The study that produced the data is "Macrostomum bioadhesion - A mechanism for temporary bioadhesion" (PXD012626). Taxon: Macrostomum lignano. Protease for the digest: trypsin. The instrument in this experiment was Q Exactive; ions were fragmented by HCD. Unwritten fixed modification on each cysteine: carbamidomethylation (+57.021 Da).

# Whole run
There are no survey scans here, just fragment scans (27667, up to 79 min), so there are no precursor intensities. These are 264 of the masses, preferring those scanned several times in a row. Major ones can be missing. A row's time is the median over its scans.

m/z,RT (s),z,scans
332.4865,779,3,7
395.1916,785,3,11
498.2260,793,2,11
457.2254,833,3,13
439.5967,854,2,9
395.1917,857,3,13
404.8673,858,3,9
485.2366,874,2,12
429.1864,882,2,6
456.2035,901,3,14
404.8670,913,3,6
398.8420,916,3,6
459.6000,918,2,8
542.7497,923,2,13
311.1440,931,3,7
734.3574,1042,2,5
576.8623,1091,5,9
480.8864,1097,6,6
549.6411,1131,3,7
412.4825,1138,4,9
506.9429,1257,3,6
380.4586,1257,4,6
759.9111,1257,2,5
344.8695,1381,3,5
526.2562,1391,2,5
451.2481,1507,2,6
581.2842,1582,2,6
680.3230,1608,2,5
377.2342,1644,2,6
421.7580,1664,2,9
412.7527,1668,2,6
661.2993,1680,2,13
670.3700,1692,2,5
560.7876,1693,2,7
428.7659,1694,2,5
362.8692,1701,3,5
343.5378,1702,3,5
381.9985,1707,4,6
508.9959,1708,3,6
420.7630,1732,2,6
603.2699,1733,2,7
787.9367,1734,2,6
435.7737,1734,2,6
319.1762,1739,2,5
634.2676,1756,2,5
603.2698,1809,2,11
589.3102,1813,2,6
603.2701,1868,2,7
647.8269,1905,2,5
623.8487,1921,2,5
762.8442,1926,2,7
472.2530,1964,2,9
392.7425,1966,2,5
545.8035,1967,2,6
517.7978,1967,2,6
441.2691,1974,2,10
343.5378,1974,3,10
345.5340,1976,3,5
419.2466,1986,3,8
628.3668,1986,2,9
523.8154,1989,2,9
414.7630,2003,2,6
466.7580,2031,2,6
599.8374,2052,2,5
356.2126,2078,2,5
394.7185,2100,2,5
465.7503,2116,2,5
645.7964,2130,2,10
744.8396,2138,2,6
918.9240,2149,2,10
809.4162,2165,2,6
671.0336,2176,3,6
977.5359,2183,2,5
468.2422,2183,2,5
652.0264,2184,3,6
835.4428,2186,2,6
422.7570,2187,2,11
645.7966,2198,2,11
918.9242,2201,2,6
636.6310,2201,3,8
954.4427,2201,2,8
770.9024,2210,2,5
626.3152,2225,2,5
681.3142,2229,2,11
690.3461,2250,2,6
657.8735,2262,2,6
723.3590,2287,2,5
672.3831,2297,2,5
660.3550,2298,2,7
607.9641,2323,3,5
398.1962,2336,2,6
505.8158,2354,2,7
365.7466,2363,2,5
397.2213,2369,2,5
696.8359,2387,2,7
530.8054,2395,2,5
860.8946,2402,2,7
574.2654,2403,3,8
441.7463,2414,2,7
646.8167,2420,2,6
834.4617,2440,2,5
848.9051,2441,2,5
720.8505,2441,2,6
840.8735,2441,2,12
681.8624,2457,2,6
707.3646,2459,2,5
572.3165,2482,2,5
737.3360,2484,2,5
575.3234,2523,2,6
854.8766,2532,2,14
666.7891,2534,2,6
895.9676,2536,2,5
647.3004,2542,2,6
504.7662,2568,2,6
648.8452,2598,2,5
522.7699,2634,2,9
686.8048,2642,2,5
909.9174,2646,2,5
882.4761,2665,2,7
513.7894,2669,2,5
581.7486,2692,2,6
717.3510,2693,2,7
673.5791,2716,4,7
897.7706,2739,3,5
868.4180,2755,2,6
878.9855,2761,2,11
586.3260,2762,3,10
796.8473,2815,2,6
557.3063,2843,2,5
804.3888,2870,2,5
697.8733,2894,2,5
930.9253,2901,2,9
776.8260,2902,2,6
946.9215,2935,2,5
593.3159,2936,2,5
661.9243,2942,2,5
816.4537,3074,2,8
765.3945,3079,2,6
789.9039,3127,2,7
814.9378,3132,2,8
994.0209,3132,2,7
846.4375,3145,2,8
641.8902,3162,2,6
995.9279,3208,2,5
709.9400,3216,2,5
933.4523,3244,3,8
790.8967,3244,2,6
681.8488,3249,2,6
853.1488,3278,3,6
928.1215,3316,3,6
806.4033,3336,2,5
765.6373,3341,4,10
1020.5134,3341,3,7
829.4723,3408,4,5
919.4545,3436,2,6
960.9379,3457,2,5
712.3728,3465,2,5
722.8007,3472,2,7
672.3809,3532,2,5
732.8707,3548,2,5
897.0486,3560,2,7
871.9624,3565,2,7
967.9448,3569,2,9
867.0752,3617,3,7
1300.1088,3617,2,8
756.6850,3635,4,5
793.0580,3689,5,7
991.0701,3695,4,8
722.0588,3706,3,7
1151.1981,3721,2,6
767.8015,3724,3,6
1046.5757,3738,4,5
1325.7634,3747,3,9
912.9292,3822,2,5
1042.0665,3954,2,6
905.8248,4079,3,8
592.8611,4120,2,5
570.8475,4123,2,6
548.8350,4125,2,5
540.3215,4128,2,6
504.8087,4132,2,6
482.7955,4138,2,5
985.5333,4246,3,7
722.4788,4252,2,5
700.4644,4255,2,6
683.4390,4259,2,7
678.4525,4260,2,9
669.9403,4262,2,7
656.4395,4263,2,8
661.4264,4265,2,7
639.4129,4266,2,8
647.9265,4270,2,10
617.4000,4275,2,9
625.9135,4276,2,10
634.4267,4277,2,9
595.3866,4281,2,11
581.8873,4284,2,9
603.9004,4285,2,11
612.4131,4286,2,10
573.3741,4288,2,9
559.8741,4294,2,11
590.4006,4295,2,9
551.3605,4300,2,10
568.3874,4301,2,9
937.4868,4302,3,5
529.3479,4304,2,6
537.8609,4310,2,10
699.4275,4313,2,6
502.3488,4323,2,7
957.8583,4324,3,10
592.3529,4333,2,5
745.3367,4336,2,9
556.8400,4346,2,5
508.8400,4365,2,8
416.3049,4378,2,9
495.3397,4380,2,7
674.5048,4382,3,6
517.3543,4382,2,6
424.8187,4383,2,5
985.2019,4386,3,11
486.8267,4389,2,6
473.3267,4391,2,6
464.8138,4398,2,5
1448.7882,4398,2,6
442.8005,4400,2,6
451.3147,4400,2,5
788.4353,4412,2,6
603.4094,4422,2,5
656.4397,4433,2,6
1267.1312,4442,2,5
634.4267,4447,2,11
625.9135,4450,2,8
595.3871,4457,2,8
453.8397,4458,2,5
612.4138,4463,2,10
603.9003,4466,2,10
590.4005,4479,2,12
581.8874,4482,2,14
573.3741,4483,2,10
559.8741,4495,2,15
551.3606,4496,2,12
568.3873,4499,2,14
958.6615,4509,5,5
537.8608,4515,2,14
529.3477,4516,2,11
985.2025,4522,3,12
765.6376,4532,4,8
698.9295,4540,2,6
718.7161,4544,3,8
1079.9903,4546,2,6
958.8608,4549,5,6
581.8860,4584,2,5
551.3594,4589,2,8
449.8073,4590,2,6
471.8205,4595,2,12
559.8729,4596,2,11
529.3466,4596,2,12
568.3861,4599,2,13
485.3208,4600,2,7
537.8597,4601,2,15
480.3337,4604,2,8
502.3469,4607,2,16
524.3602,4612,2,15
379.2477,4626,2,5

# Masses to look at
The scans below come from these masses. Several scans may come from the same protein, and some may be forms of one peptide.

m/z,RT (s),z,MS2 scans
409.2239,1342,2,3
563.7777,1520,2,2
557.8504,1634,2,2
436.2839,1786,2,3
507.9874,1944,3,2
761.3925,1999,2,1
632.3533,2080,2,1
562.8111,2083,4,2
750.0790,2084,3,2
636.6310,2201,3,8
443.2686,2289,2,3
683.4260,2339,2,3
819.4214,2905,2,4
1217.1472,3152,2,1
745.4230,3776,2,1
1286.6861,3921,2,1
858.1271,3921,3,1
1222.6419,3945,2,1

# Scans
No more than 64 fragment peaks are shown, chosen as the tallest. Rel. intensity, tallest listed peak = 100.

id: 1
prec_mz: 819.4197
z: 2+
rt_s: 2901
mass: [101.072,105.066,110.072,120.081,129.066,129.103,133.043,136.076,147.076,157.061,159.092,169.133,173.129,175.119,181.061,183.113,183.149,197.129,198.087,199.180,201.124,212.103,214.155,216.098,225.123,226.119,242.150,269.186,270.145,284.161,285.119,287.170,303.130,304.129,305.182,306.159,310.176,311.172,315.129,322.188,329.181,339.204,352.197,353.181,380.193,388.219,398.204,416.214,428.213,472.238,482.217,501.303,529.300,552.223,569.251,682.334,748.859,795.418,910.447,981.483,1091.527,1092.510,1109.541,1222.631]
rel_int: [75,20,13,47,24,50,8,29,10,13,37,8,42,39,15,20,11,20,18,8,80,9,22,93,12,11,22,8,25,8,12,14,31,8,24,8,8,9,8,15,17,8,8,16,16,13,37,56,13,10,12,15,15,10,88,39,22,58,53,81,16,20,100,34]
Candidate sequences:
- QSSILAKLM[+15.9949]DNVM[+15.9949]R 55%
From: EF-hand domain-containing protein (A0A1I8IB48), if the peptide is right
Peak assignments: 175.119 is y1 | 1109.541 is y9 | 1222.631 is y10 | 216.098 is b2 | 303.130 is b3 | 416.214 is b4 | 529.300 is b5 | 1091.527 is y9-H2O | 1092.510 is y9-NH3 | 198.087 is b2-H2O | 285.119 is b3-H2O | 398.204 is b4-H2O | 101.072 is a1 | 388.219 is a4 | 501.303 is a5

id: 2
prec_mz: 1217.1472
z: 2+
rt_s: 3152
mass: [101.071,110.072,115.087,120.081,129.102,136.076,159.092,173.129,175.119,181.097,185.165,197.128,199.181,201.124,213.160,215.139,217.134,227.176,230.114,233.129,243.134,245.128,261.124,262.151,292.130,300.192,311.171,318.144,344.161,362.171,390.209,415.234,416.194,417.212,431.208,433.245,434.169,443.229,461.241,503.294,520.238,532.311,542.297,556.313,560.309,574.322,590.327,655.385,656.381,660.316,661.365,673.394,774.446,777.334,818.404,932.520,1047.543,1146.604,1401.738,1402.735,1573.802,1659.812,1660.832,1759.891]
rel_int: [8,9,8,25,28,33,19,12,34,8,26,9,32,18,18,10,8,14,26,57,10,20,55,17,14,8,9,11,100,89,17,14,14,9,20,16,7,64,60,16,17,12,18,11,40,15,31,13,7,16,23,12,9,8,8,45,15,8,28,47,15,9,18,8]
Candidate sequences:
- IVPYTVVSGNPSAVDSALASLQSR with an M+2 precursor 60%
- IVPYTVVSGN[+0.9840]PSAVDSALASLQSR with an M+1 precursor 35%
Deamidation and a 13C precursor both add about 1 Da.
From: Metalloendopeptidase (A0A1I8JKB8)
Peak assignments (top candidate): 175.119 is y1 | 262.151 is y2 | 390.209 is y3 | 503.294 is y4 | 590.327 is y5 | 661.365 is y6 | 774.446 is y7 | 932.520 is y9 | 1047.543 is y10 | 1146.604 is y11 | 1401.738 is y14 | 1659.812 is y17 | 213.160 is b2 | 574.322 is b5 | 673.394 is b6 | 245.128 is y2-NH3 | 556.313 is b5-H2O | 655.385 is b6-H2O | 185.165 is a2 | 300.192 is int(TVV) | 344.161 is int(PYT-H2O) | 362.171 is int(PYT) | 461.241 is int(VPYT) | 560.309 is int(PYTVV) | 101.071 is Q immonium | 136.076 is Y immonium | 1402.735 is y14 isotope

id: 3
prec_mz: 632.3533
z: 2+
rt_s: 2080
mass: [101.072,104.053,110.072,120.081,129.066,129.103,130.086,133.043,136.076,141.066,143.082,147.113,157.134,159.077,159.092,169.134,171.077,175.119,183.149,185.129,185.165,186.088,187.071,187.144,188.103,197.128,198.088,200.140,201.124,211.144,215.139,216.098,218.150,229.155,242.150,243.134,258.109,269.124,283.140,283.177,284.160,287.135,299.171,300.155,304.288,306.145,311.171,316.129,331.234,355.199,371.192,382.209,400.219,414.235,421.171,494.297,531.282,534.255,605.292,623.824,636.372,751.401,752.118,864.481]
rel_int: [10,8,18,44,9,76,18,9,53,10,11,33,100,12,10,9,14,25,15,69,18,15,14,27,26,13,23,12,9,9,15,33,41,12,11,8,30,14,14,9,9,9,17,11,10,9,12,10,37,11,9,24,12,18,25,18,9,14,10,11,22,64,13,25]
Candidate sequences:
- LANTIDAAYLAK 99%
From: adenosine kinase (A0A1I8IAV0)
Peak assignments: 147.113 is y1 | 218.150 is y2 | 331.234 is y3 | 494.297 is y4 | 636.372 is y6 | 751.401 is y7 | 864.481 is y8 | 185.129 is b2 | 299.171 is b3 | 400.219 is b4 | 129.103 is y1-H2O | 130.086 is y1-NH3 | 200.140 is y2-H2O | 201.124 is y2-NH3 | 531.282 is y10-H2O 2+ | 382.209 is b4-H2O | 157.134 is a2 | 143.082 is int(AA) | 159.077 is int(DA-CO) | 186.088 is int(AN) | 187.071 is int(DA) | 187.144 is int(TI-CO) | 188.103 is int(NT-CO) | 197.128 is int(TI-H2O) | 198.088 is int(NT-H2O) | 215.139 is int(TI) | 216.098 is int(NT) | 258.109 is int(DAA) | 269.124 is int(ANT-H2O) | 287.135 is int(ANT) | 300.155 is int(IDA) | 306.145 is int(AAY) | 371.192 is int(IDAA) | 421.171 is int(DAAY) | 136.076 is Y immonium

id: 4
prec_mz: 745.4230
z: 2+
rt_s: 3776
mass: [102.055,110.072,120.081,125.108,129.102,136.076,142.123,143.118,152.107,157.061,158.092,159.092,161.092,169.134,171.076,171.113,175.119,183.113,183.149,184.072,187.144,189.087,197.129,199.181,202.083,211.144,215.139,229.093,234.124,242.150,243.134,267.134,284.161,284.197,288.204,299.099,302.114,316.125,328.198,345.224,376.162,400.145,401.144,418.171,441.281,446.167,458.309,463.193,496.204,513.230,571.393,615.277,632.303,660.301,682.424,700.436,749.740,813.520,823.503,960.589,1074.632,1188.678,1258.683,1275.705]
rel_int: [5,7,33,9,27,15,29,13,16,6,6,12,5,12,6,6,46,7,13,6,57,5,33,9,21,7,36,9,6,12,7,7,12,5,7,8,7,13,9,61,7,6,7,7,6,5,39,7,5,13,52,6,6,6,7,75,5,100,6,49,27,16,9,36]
Candidate sequences:
- LTSNNFLELLGLR 99%
From: Metalloendopeptidase (A0A1I8JKB8)
Peak assignments: 175.119 is y1 | 288.204 is y2 | 345.224 is y3 | 458.309 is y4 | 571.393 is y5 | 700.436 is y6 | 813.520 is y7 | 960.589 is y8 | 1074.632 is y9 | 1188.678 is y10 | 1275.705 is y11 | 215.139 is b2 | 158.092 is y1-NH3 | 328.198 is y3-NH3 | 441.281 is y4-NH3 | 682.424 is y6-H2O | 1258.683 is y11-NH3 | 197.129 is b2-H2O | 284.161 is b3-H2O | 513.230 is b5-NH3 | 660.301 is b6-NH3 | 187.144 is a2 | 143.118 is int(LG-CO) | 161.092 is int(TS-CO) | 171.076 is int(TS-H2O) | 171.113 is int(LG) | 184.072 is int(SN-H2O) | 189.087 is int(TS) | 202.083 is int(SN) | 229.093 is int(NN) | 243.134 is int(LE) | 284.197 is int(LLG) | 316.125 is int(SNN) | 376.162 is int(NNF) | 463.193 is int(SNNF) | 102.055 is E immonium | 120.081 is F immonium

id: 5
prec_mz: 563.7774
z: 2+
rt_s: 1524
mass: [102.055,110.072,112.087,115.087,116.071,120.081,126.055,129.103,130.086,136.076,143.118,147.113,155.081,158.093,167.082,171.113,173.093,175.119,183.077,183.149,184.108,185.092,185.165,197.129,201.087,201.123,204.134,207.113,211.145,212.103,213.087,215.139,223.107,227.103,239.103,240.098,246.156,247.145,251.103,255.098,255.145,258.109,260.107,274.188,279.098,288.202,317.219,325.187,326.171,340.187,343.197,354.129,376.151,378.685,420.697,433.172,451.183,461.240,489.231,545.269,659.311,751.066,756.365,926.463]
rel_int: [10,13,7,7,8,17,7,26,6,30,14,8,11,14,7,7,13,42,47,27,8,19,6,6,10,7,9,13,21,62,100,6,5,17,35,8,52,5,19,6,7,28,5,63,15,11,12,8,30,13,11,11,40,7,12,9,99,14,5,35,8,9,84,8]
Candidate sequences:
- EAGLPNPSDAR 99%
From: adenosine kinase (A0A1I8IAV0)
Peak assignments: 175.119 is y1 | 246.156 is y2 | 545.269 is y5 | 659.311 is y6 | 756.365 is y7 | 378.685 is y7 2+ | 926.463 is y9 | 201.087 is b2 | 258.109 is b3 | 158.093 is y1-NH3 | 183.077 is b2-H2O | 240.098 is b3-H2O | 102.055 is a1 | 173.093 is a2 | 325.187 is int(LPN) | 112.087 is R-NH3 immonium

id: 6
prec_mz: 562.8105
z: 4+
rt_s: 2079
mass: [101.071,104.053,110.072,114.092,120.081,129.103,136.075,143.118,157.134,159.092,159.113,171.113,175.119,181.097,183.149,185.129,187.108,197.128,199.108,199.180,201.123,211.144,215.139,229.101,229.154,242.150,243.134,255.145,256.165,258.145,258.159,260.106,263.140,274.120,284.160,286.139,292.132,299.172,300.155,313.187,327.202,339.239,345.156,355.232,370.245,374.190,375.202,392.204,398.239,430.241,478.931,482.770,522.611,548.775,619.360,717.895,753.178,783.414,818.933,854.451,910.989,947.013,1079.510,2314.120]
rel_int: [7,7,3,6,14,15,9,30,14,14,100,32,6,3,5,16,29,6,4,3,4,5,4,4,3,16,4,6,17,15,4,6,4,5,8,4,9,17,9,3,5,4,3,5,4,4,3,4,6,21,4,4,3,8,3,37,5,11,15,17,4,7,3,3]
Candidate sequences:
- SVAVALAAMPLKPRPSGGDSAPR 90%
From: adenosine kinase (A0A1I8IAV0)
Peak assignments: 175.119 is y1 | 430.241 is y4 | 548.775 is y11 2+ | 717.895 is y14 2+ | 478.931 is y14 3+ | 783.414 is y15 2+ | 522.611 is y15 3+ | 818.933 is y16 2+ | 854.451 is y17 2+ | 910.989 is y18 2+ | 187.108 is b2 | 258.145 is b3 | 255.145 is y2-NH3 | 159.113 is a2 | 143.118 is int(VA-CO) | 157.134 is int(AL-CO) | 171.113 is int(VA) | 183.149 is int(PL-CO) | 185.129 is int(AL) | 211.144 is int(PL) | 229.101 is int(MP) | 242.150 is int(AVA) | 256.165 is int(ALA) | 274.120 is int(AAM) | 327.202 is int(ALAA) | 339.239 is int(PLK) | 355.232 is int(AVAL) | 104.053 is M immonium

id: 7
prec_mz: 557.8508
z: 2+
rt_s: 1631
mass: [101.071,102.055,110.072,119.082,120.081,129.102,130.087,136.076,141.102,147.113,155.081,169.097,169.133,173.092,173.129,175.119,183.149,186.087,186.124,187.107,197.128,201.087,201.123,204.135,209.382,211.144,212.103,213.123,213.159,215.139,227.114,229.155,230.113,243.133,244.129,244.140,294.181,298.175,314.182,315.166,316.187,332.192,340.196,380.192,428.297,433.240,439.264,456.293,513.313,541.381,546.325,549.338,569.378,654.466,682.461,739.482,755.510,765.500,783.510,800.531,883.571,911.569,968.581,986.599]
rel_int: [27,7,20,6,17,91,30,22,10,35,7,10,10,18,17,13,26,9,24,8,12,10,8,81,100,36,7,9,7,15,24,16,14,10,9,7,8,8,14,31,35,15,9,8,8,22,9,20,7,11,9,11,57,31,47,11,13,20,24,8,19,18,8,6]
Candidate sequences:
- SRLVLITQGK 99%
From: adenosine kinase (A0A1I8IAV0)
Peak assignments: 147.113 is y1 | 204.135 is y2 | 332.192 is y3 | 433.240 is y4 | 546.325 is y5 | 244.140 is b2 | 456.293 is b4 | 569.378 is b5 | 682.461 is b6 | 783.510 is b7 | 911.569 is b8 | 968.581 is b9 | 129.102 is y1-H2O | 130.087 is y1-NH3 | 186.124 is y2-H2O | 187.107 is y2-NH3 | 314.182 is y3-H2O | 315.166 is y3-NH3 | 227.114 is b2-NH3 | 340.196 is b3-NH3 | 439.264 is b4-NH3 | 765.500 is b7-H2O | 428.297 is a4 | 541.381 is a5 | 654.466 is a6 | 755.510 is a7 | 883.571 is a8 | 549.338 is prec-NH3 2+ | 101.071 is Q immonium

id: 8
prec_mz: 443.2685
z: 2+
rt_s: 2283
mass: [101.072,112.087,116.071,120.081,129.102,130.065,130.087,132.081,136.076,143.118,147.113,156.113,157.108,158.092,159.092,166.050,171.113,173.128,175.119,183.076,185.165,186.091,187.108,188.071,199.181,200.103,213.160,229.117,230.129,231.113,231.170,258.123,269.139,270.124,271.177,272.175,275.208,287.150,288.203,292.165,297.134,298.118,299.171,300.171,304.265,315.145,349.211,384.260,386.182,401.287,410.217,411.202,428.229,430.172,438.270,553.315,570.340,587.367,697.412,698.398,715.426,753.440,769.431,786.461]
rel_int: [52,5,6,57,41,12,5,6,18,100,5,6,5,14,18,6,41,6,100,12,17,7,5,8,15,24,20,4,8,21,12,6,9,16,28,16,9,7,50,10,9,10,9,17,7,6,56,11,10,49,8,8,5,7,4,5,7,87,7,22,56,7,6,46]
Candidate sequences:
- VAQWLLR 99%
From: adenosine kinase (A0A1I8IAV0)
Peak assignments: 175.119 is y1 | 288.203 is y2 | 401.287 is y3 | 587.367 is y4 | 715.426 is y5 | 786.461 is y6 | 171.113 is b2 | 299.171 is b3 | 157.108 is y1-H2O | 158.092 is y1-NH3 | 384.260 is y3-NH3 | 570.340 is y4-NH3 | 698.398 is y5-NH3 | 769.431 is y6-NH3 | 143.118 is a2 | 271.177 is a3 | 200.103 is int(AQ) | 272.175 is int(WL-CO) | 287.150 is int(QW-CO) | 300.171 is int(WL) | 315.145 is int(QW) | 386.182 is int(AQW) | 428.229 is int(QWL) | 101.072 is Q immonium | 112.087 is R-NH3 immonium | 159.092 is W immonium

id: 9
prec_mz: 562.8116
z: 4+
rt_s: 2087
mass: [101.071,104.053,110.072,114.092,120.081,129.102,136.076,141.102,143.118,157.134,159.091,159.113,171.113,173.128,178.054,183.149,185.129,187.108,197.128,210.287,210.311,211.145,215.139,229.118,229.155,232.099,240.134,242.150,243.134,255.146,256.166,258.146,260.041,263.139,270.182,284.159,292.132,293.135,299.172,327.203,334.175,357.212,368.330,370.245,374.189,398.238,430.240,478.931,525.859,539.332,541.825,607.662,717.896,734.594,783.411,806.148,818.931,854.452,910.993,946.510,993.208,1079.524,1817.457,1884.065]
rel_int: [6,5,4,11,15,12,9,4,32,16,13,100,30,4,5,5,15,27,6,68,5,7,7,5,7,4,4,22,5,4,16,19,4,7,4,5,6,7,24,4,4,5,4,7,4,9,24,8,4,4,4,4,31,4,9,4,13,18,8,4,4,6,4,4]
Same precursor as scan 6 and at about the same time. Recurring here: that scan's b3, y4, y14 2+, y14 3+, y15 2+, y16 2+, y17 2+ and y18 2+.
Candidate sequences:
- SVAVALAAMPLKPRPSGGDSAPR 90%
From: adenosine kinase (A0A1I8IAV0)
Peak assignments: 430.240 is y4 | 717.896 is y14 2+ | 478.931 is y14 3+ | 783.411 is y15 2+ | 818.931 is y16 2+ | 854.452 is y17 2+ | 910.993 is y18 2+ | 607.662 is y18 3+ | 946.510 is y19 2+ | 187.108 is b2 | 258.146 is b3 | 357.212 is b4 | 255.146 is y2-NH3 | 293.135 is y6-NH3 2+ | 1079.524 is y11-NH3 | 240.134 is b3-H2O | 159.113 is a2 | 242.150 is int(AVA) | 256.166 is int(ALA) | 270.182 is int(VAV) | 327.203 is int(ALAA) | 104.053 is M immonium

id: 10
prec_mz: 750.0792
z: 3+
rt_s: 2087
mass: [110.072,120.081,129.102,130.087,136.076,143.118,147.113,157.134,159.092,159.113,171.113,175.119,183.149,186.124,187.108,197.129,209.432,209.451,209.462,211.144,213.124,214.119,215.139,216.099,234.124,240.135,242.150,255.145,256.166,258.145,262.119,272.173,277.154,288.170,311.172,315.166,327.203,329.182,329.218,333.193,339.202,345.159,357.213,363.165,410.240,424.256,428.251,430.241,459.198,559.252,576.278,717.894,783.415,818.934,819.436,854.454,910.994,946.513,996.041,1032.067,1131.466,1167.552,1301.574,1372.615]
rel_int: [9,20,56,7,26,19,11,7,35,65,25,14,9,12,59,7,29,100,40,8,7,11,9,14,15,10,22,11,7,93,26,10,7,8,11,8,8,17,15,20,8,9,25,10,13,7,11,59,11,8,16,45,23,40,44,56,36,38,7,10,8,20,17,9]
The same neutral mass as scan 9, at another charge and at about the same time. Recurring here: scan 9's b4, y4, y14 2+, y15 2+, y16 2+, y17 2+, y18 2+ and y19 2+.
Candidate sequences:
- SVAVALAAMPLKPRPSGGDSAPR 99%
From: adenosine kinase (A0A1I8IAV0)
Peak assignments: 175.119 is y1 | 272.173 is y2 | 430.241 is y4 | 717.894 is y14 2+ | 783.415 is y15 2+ | 818.934 is y16 2+ | 854.454 is y17 2+ | 910.994 is y18 2+ | 946.513 is y19 2+ | 996.041 is y20 2+ | 187.108 is b2 | 258.145 is b3 | 357.213 is b4 | 428.251 is b5 | 255.145 is y2-NH3 | 240.135 is b3-H2O | 339.202 is b4-H2O | 410.240 is b5-H2O | 159.113 is a2 | 329.218 is a4 | 143.118 is int(VA-CO) | 171.113 is int(VA) | 183.149 is int(PL-CO) | 211.144 is int(PL) | 242.150 is int(AVA) | 256.166 is int(ALA) | 327.203 is int(ALAA) | 819.436 is y16 2+ isotope

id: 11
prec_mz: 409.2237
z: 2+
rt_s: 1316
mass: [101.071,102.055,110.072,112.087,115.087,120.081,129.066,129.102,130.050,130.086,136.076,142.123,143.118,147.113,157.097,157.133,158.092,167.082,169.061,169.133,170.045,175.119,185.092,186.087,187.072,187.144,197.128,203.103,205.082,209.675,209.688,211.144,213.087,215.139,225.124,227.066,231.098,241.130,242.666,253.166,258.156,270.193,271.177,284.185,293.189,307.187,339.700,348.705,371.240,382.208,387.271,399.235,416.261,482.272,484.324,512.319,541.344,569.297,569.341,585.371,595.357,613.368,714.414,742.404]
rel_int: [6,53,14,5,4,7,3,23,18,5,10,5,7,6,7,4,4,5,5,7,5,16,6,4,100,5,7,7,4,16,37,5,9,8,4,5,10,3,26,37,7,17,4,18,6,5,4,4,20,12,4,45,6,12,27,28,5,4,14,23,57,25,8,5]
Candidate sequences:
- LRELTEG 70%
From: Ribosomal protein L37a (BOX15_Mlig029688g2, A0A267F9T5), if the peptide is right
Peak assignments: 205.082 is y2 | 270.193 is b2 | 399.235 is b3 | 512.319 is b4 | 613.368 is b5 | 307.187 is b5 2+ | 742.404 is b6 | 187.072 is y2-H2O | 253.166 is b2-NH3 | 382.208 is b3-NH3 | 595.357 is b5-H2O | 371.240 is a3 | 484.324 is a4 | 585.371 is a5 | 714.414 is a6 | 187.144 is int(LT-CO) | 197.128 is int(LT-H2O) | 203.103 is int(TE-CO) | 213.087 is int(TE-H2O) | 215.139 is int(LT) | 231.098 is int(TE) | 102.055 is E immonium | 112.087 is R-NH3 immonium

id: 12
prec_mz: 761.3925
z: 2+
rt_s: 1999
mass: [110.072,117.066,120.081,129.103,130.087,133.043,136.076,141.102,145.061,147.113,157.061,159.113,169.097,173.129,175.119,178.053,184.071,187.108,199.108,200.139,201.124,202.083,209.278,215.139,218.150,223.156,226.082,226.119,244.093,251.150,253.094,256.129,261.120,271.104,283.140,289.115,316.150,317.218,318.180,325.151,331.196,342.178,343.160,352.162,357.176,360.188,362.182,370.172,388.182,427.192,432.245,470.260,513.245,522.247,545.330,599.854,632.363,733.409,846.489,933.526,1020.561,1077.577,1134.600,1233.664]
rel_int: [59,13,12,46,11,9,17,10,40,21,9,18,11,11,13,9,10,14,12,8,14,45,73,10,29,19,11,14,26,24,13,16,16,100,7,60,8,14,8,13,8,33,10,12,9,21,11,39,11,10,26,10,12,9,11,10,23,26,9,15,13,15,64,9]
Candidate sequences:
- SGGSVGGSSLTSLDVAK 99%
From: Metalloendopeptidase (A0A1I8JKB8)
Peak assignments: 147.113 is y1 | 218.150 is y2 | 317.218 is y3 | 432.245 is y4 | 545.330 is y5 | 632.363 is y6 | 733.409 is y7 | 846.489 is y8 | 933.526 is y9 | 1020.561 is y10 | 1077.577 is y11 | 1134.600 is y12 | 1233.664 is y13 | 145.061 is b2 | 202.083 is b3 | 289.115 is b4 | 388.182 is b5 | 129.103 is y1-H2O | 130.087 is y1-NH3 | 200.139 is y2-H2O | 201.124 is y2-NH3 | 184.071 is b3-H2O | 271.104 is b4-H2O | 370.172 is b5-H2O | 427.192 is b6-H2O | 117.066 is a2 | 261.120 is a4 | 360.188 is a5 | 159.113 is int(SV-CO) | 169.097 is int(SV-H2O) | 187.108 is int(SV) | 215.139 is int(LT) | 316.150 is int(SLD)

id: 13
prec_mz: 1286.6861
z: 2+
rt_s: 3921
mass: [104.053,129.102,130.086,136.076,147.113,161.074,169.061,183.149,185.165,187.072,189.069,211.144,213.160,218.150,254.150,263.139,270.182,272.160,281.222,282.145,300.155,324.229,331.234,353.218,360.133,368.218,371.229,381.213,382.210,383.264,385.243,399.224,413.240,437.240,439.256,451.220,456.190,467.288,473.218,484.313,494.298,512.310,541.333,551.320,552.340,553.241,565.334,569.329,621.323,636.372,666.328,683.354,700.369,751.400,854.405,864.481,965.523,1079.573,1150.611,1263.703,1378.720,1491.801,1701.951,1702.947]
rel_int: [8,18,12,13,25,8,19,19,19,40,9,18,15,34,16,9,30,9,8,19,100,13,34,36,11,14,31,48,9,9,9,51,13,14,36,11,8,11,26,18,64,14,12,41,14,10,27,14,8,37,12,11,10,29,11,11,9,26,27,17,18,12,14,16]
Against scan 3, the neutral mass is about 1308.67 Da heavier. The peaks in common include that scan's y1, y2, y3, y4, y6, y7 and y8.
Candidate sequences:
- EGLVLGMGNPLLDLANTIDAAYLAK 99%
From: adenosine kinase (A0A1I8IAV0)
Peak assignments: 147.113 is y1 | 218.150 is y2 | 331.234 is y3 | 494.298 is y4 | 565.334 is y5 | 636.372 is y6 | 751.400 is y7 | 864.481 is y8 | 965.523 is y9 | 1079.573 is y10 | 1150.611 is y11 | 1263.703 is y12 | 1378.720 is y13 | 1491.801 is y14 | 1701.951 is y16 | 187.072 is b2 | 300.155 is b3 | 399.224 is b4 | 512.310 is b5 | 569.329 is b6 | 700.369 is b7 | 129.102 is y1-H2O | 130.086 is y1-NH3 | 169.061 is b2-H2O | 282.145 is b3-H2O | 381.213 is b4-H2O | 551.320 is b6-H2O | 854.405 is b9-NH3 | 272.160 is a3 | 371.229 is a4 | 484.313 is a5 | 541.333 is a6 | 161.074 is int(GM-CO) | 183.149 is int(PL-CO) | 185.165 is int(LV-CO) | 189.069 is int(GM) | 211.144 is int(PL) | 213.160 is int(LV) | 270.182 is int(GLV) | 324.229 is int(PLL) | 360.133 is int(GMGN) | 382.210 is int(GNPL) | 383.264 is int(GLVL) | 413.240 is int(LDLA) | 439.256 is int(PLLD) | 552.340 is int(PLLDL) | 104.053 is M immonium | 136.076 is Y immonium | 1702.947 is y16 isotope

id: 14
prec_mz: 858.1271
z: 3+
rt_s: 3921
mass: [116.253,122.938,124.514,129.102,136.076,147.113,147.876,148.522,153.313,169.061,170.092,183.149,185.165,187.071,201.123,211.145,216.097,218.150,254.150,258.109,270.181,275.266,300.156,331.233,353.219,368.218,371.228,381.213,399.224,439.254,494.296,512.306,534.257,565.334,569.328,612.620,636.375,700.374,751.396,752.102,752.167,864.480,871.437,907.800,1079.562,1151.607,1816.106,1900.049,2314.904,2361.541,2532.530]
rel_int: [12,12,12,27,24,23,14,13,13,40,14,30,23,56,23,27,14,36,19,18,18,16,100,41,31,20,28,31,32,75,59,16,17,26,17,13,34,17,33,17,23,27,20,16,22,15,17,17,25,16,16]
Same neutral mass as scan 13, in a different charge state and at about the same time. Recurring here: scan 13's y2, y3, y4, y5, y6, y7, y8 and y10.
Candidate sequences:
- EGLVLGMGNPLLDLANTIDAAYLAK 99%
From: adenosine kinase (A0A1I8IAV0)
Peak assignments: 147.113 is y1 | 218.150 is y2 | 331.233 is y3 | 494.296 is y4 | 565.334 is y5 | 636.375 is y6 | 751.396 is y7 | 864.480 is y8 | 1079.562 is y10 | 187.071 is b2 | 300.156 is b3 | 399.224 is b4 | 512.306 is b5 | 569.328 is b6 | 700.374 is b7 | 871.437 is b9 | 129.102 is y1-H2O | 201.123 is y2-NH3 | 169.061 is b2-H2O | 381.213 is b4-H2O | 371.228 is a4 | 183.149 is int(PL-CO) | 211.145 is int(PL) | 216.097 is int(NT) | 258.109 is int(DAA) | 270.181 is int(GLV) | 439.254 is int(PLLD) | 136.076 is Y immonium

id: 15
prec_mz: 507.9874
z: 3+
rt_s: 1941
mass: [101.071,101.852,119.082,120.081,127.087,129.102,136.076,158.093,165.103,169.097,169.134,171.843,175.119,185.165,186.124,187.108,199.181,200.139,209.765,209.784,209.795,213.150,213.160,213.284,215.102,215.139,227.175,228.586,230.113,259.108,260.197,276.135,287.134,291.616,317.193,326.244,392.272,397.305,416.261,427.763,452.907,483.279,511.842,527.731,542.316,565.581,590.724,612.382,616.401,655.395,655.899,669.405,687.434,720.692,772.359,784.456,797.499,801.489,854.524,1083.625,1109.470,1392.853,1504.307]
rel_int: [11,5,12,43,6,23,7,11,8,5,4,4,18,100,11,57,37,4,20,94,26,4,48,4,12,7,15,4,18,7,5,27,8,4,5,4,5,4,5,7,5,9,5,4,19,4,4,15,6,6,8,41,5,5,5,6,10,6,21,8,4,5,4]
Candidate sequences:
- LVLITQGKGPVVAAR 99%
From: adenosine kinase (A0A1I8IAV0)
Peak assignments: 175.119 is y1 | 317.193 is y3 | 416.261 is y4 | 612.382 is y6 | 669.405 is y7 | 797.499 is y8 | 854.524 is y9 | 427.763 is y9 2+ | 1083.625 is y11 | 542.316 is y11 2+ | 655.395 is y13 2+ | 213.160 is b2 | 326.244 is b3 | 158.093 is y1-NH3 | 483.279 is y10-NH3 2+ | 185.165 is a2 | 287.134 is int(TQG) | 101.071 is Q immonium | 655.899 is y13 2+ isotope

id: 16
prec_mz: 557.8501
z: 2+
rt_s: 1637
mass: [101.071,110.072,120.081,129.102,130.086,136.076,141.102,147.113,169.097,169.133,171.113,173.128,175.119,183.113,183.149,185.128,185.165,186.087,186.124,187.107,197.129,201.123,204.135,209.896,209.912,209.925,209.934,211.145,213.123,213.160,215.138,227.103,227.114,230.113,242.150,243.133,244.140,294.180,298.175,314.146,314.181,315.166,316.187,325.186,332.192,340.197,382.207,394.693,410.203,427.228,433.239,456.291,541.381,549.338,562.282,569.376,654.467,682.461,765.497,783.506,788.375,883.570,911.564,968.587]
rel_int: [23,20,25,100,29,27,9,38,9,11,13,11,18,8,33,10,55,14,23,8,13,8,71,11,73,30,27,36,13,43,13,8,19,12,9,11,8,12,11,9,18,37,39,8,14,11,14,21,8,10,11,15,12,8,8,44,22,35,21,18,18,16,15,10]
Same precursor as scan 7 and at about the same time. The peaks in common include scan 7's b6, b7, b8, b9, y1, y2, y3 and y4.
Candidate sequences:
- SRLVLITQGK 99%
From: adenosine kinase (A0A1I8IAV0)
Peak assignments: 147.113 is y1 | 204.135 is y2 | 332.192 is y3 | 433.239 is y4 | 244.140 is b2 | 456.291 is b4 | 569.376 is b5 | 682.461 is b6 | 783.506 is b7 | 911.564 is b8 | 968.587 is b9 | 129.102 is y1-H2O | 130.086 is y1-NH3 | 186.124 is y2-H2O | 187.107 is y2-NH3 | 314.181 is y3-H2O | 315.166 is y3-NH3 | 227.114 is b2-NH3 | 340.197 is b3-NH3 | 765.497 is b7-H2O | 541.381 is a5 | 654.467 is a6 | 883.570 is a8 | 549.338 is prec-NH3 2+ | 101.071 is Q immonium

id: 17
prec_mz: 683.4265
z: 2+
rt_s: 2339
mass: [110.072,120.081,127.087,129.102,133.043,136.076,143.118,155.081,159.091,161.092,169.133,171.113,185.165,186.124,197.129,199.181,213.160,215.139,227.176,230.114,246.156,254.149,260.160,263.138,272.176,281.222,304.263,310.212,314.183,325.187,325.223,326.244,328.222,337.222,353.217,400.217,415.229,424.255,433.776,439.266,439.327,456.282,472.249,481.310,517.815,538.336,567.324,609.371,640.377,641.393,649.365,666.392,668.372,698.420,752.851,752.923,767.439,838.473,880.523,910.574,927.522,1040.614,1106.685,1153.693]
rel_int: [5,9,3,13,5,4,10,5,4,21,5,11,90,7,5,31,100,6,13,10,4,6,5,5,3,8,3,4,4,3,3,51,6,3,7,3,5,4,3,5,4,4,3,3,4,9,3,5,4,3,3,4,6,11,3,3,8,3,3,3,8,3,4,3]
Against scan 15, this peptide measures about 156.10 Da lighter. Shared peaks include scan 15's b2 and b3. Shifted by that mass: scan 15's y3 to 161.092 (y2 here), y4 to 260.160 (y3 here), y6 to 456.282 (y5 here), y8 to 641.393 (y7 here), y9 to 698.420 (y8 here).
Candidate sequences:
- LVLITQGKGPVVAA 99%
From: adenosine kinase (A0A1I8IAV0)
Peak assignments: 161.092 is y2 | 260.160 is y3 | 456.282 is y5 | 641.393 is y7 | 698.420 is y8 | 927.522 is y10 | 1040.614 is y11 | 1153.693 is y12 | 213.160 is b2 | 326.244 is b3 | 439.327 is b4 | 910.574 is b9 | 1106.685 is b11 | 185.165 is a2 | 127.087 is int(GP-CO) | 143.118 is int(VA-CO) | 155.081 is int(GP) | 169.133 is int(PV-CO) | 171.113 is int(VA) | 186.124 is int(GK) | 197.129 is int(PV) | 199.181 is int(LI-CO) | 215.139 is int(IT) | 227.176 is int(LI) | 230.114 is int(TQ) | 254.149 is int(GPV) | 310.212 is int(LIT-H2O) | 314.183 is int(QGK) | 328.222 is int(LIT) | 353.217 is int(GPVV) | 400.217 is int(ITQG) | 415.229 is int(TQGK)

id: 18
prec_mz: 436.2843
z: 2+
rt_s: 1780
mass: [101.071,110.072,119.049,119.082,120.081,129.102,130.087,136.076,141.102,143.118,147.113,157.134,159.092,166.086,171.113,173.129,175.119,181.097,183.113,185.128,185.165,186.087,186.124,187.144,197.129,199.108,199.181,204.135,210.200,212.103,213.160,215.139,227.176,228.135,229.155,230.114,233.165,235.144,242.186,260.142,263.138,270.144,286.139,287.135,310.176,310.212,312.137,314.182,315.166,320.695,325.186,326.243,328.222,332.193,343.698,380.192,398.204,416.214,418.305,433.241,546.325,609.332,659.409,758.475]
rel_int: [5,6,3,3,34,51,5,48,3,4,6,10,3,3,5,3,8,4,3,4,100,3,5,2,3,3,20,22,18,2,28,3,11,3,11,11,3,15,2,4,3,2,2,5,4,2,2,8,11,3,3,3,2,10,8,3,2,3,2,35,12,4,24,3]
Relative to scan 16, the neutral mass is about 243.13 Da lighter. Shared peaks include that scan's y1, y2, y3 and y4. Moved by the same mass: scan 16's b4 to 213.160 (b2 here), b5 to 326.243 (b3 here).
Candidate sequences:
- LVLITQGK 99%
From: adenosine kinase (A0A1I8IAV0)
Peak assignments: 147.113 is y1 | 204.135 is y2 | 332.193 is y3 | 433.241 is y4 | 546.325 is y5 | 659.409 is y6 | 758.475 is y7 | 213.160 is b2 | 326.243 is b3 | 129.102 is y1-H2O | 130.087 is y1-NH3 | 186.124 is y2-H2O | 314.182 is y3-H2O | 315.166 is y3-NH3 | 416.214 is y4-NH3 | 185.165 is a2 | 186.087 is int(QG) | 187.144 is int(IT-CO) | 197.129 is int(IT-H2O) | 199.181 is int(LI-CO) | 212.103 is int(TQ-H2O) | 215.139 is int(IT) | 227.176 is int(LI) | 230.114 is int(TQ) | 287.135 is int(TQG) | 310.212 is int(LIT-H2O) | 328.222 is int(LIT) | 101.071 is Q immonium

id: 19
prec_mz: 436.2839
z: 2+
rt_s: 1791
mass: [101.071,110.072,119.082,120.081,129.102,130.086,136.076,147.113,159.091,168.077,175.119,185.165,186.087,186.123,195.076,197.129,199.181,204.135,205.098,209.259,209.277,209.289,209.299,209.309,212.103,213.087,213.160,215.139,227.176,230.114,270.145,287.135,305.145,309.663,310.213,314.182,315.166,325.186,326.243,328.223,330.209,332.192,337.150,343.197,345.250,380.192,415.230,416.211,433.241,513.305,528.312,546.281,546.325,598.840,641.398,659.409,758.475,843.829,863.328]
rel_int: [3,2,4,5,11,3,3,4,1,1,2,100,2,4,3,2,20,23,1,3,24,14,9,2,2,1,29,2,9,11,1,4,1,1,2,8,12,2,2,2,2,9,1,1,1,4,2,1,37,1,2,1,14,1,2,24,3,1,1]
The same precursor as scan 18 and at about the same time. Shared peaks include that scan's b3, y1, y2, y3, y4, y5, y6 and y7.
Candidate sequences:
- LVLITQGK 99%
From: adenosine kinase (A0A1I8IAV0)
Peak assignments: 147.113 is y1 | 204.135 is y2 | 332.192 is y3 | 433.241 is y4 | 546.325 is y5 | 659.409 is y6 | 330.209 is y6 2+ | 758.475 is y7 | 213.160 is b2 | 326.243 is b3 | 129.102 is y1-H2O | 130.086 is y1-NH3 | 186.123 is y2-H2O | 314.182 is y3-H2O | 315.166 is y3-NH3 | 415.230 is y4-H2O | 416.211 is y4-NH3 | 528.312 is y5-H2O | 641.398 is y6-H2O | 185.165 is a2 | 186.087 is int(QG) | 197.129 is int(IT-H2O) | 199.181 is int(LI-CO) | 212.103 is int(TQ-H2O) | 215.139 is int(IT) | 227.176 is int(LI) | 230.114 is int(TQ) | 287.135 is int(TQG) | 310.213 is int(LIT-H2O) | 325.186 is int(ITQ-H2O) | 328.223 is int(LIT) | 343.197 is int(ITQ) | 101.071 is Q immonium

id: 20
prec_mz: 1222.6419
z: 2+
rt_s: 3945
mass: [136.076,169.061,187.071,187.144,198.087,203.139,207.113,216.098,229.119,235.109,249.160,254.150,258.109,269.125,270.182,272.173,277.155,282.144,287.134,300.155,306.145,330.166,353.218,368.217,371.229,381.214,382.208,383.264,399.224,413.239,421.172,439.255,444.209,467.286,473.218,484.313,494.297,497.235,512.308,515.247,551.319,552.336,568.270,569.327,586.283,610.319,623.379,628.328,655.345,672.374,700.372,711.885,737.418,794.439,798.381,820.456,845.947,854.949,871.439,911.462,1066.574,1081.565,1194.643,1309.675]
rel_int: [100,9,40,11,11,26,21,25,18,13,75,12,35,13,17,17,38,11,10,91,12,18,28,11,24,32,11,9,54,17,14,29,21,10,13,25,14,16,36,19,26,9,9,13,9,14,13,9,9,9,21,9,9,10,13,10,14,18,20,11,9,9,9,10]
Compared with scan 13, this peptide measures about 128.09 Da lighter. The peaks in common include scan 13's b2, b3, b4, b5, b6 and b7. Moved by the same mass: that scan's y3 to 203.139 (y2 here).
Candidate sequences:
- EGLVLGMGNPLLDLANTIDAAYLA 90%
From: adenosine kinase (A0A1I8IAV0)
Peak assignments: 203.139 is y2 | 187.071 is b2 | 300.155 is b3 | 399.224 is b4 | 512.308 is b5 | 569.327 is b6 | 700.372 is b7 | 871.439 is b9 | 1081.565 is b11 | 1194.643 is b12 | 1309.675 is b13 | 169.061 is b2-H2O | 282.144 is b3-H2O | 381.214 is b4-H2O | 494.297 is b5-H2O | 551.319 is b6-H2O | 371.229 is a4 | 484.313 is a5 | 672.374 is a7 | 198.087 is int(NT-H2O) | 207.113 is int(AY-CO) | 216.098 is int(NT) | 229.119 is int(LD) | 235.109 is int(AY) | 249.160 is int(YL-CO) | 258.109 is int(DAA) | 269.125 is int(GNP) | 270.182 is int(GLV) | 277.155 is int(YL) | 287.134 is int(ANT) | 306.145 is int(AAY) | 330.166 is int(TID) | 382.208 is int(GNPL) | 383.264 is int(GLVL) | 413.239 is int(LDLA) | 421.172 is int(DAAY) | 439.255 is int(PLLD) | 444.209 is int(NTID) | 552.336 is int(PLLDL) | 623.379 is int(PLLDLA) | 136.076 is Y immonium

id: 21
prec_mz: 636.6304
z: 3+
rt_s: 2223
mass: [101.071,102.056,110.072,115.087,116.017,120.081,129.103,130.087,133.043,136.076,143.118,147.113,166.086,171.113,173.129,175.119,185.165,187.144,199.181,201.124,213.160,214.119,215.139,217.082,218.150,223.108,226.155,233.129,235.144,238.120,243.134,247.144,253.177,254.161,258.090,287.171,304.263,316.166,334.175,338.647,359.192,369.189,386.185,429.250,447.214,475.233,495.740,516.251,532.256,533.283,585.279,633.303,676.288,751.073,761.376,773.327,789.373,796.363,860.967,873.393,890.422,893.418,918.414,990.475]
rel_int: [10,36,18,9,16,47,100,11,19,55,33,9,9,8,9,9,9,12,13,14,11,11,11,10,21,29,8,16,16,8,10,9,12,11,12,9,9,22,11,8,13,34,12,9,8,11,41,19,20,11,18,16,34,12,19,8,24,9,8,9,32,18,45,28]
Candidate sequences: no confident match

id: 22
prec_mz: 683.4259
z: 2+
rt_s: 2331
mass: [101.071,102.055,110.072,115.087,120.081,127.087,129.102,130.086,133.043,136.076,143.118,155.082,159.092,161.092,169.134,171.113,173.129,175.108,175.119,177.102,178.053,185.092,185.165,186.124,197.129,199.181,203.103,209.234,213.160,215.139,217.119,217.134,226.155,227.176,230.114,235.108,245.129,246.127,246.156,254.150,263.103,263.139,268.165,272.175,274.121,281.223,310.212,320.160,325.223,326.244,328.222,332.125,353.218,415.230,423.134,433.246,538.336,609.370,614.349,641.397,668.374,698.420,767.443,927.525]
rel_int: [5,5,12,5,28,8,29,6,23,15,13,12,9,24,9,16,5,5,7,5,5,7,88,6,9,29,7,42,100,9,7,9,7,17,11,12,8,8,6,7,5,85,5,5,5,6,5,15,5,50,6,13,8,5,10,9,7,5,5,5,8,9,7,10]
Same precursor as scan 17 and at about the same time. Shared peaks include scan 17's b2, b3, y2, y7, y8 and y10.
Candidate sequences:
- LVLITQGKGPVVAA 70%
From: adenosine kinase (A0A1I8IAV0), if the peptide is right
Peak assignments: 161.092 is y2 | 641.397 is y7 | 698.420 is y8 | 927.525 is y10 | 213.160 is b2 | 326.244 is b3 | 185.165 is a2 | 254.150 is int(GPV) | 310.212 is int(LIT-H2O) | 328.222 is int(LIT) | 353.218 is int(GPVV) | 415.230 is int(TQGK) | 101.071 is Q immonium

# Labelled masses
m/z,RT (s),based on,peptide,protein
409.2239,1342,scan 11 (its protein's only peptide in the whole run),LRELTEG (uncertain),"Ribosomal protein L37a (A0A267F9T5), if the peptide is right (rests on one peptide)"
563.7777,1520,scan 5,EAGLPNPSDAR,adenosine kinase (A0A1I8IAV0)
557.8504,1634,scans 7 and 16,SRLVLITQGK,adenosine kinase (A0A1I8IAV0)
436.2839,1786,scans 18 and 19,LVLITQGK,adenosine kinase (A0A1I8IAV0)
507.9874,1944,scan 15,LVLITQGKGPVVAAR,adenosine kinase (A0A1I8IAV0)
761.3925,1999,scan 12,SGGSVGGSSLTSLDVAK,Metalloendopeptidase (A0A1I8JKB8)
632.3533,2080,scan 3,LANTIDAAYLAK,adenosine kinase (A0A1I8IAV0)
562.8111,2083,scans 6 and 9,SVAVALAAMPLKPRPSGGDSAPR,adenosine kinase (A0A1I8IAV0)
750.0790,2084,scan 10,SVAVALAAMPLKPRPSGGDSAPR,adenosine kinase (A0A1I8IAV0)
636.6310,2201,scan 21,unlabelled,-
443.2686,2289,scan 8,VAQWLLR,adenosine kinase (A0A1I8IAV0)
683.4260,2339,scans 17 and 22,LVLITQGKGPVVAA,adenosine kinase (A0A1I8IAV0)
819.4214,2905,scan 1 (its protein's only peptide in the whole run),QSSILAKLM[+15.9949]DNVM[+15.9949]R (uncertain),"EF-hand domain-containing protein (A0A1I8IB48), if the peptide is right (rests on one peptide)"
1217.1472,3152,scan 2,IVPYTVVSGNPSAVDSALASLQSR with an M+2 precursor (uncertain),Metalloendopeptidase (A0A1I8JKB8)
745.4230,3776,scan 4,LTSNNFLELLGLR,Metalloendopeptidase (A0A1I8JKB8)
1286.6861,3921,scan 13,EGLVLGMGNPLLDLANTIDAAYLAK,adenosine kinase (A0A1I8IAV0)
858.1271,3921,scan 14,EGLVLGMGNPLLDLANTIDAAYLAK,adenosine kinase (A0A1I8IAV0)
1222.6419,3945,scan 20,EGLVLGMGNPLLDLANTIDAAYLA,adenosine kinase (A0A1I8IAV0)

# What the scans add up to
- Scans 2, 4 and 12: 3 peptides of Metalloendopeptidase (A0A1I8JKB8). These scans cover residues 24-36, 47-70 and 544-560 of its 567 residues.
- Scans 3, 5, 6, 7, 8, 9, 10, 13, 14, 15, 16, 17, 18, 19 and 20: 10 peptides of adenosine kinase (A0A1I8IAV0). These scans cover residues 188-212, 254-260 and 415-465 of its 846 residues. Scan 22 may belong here too.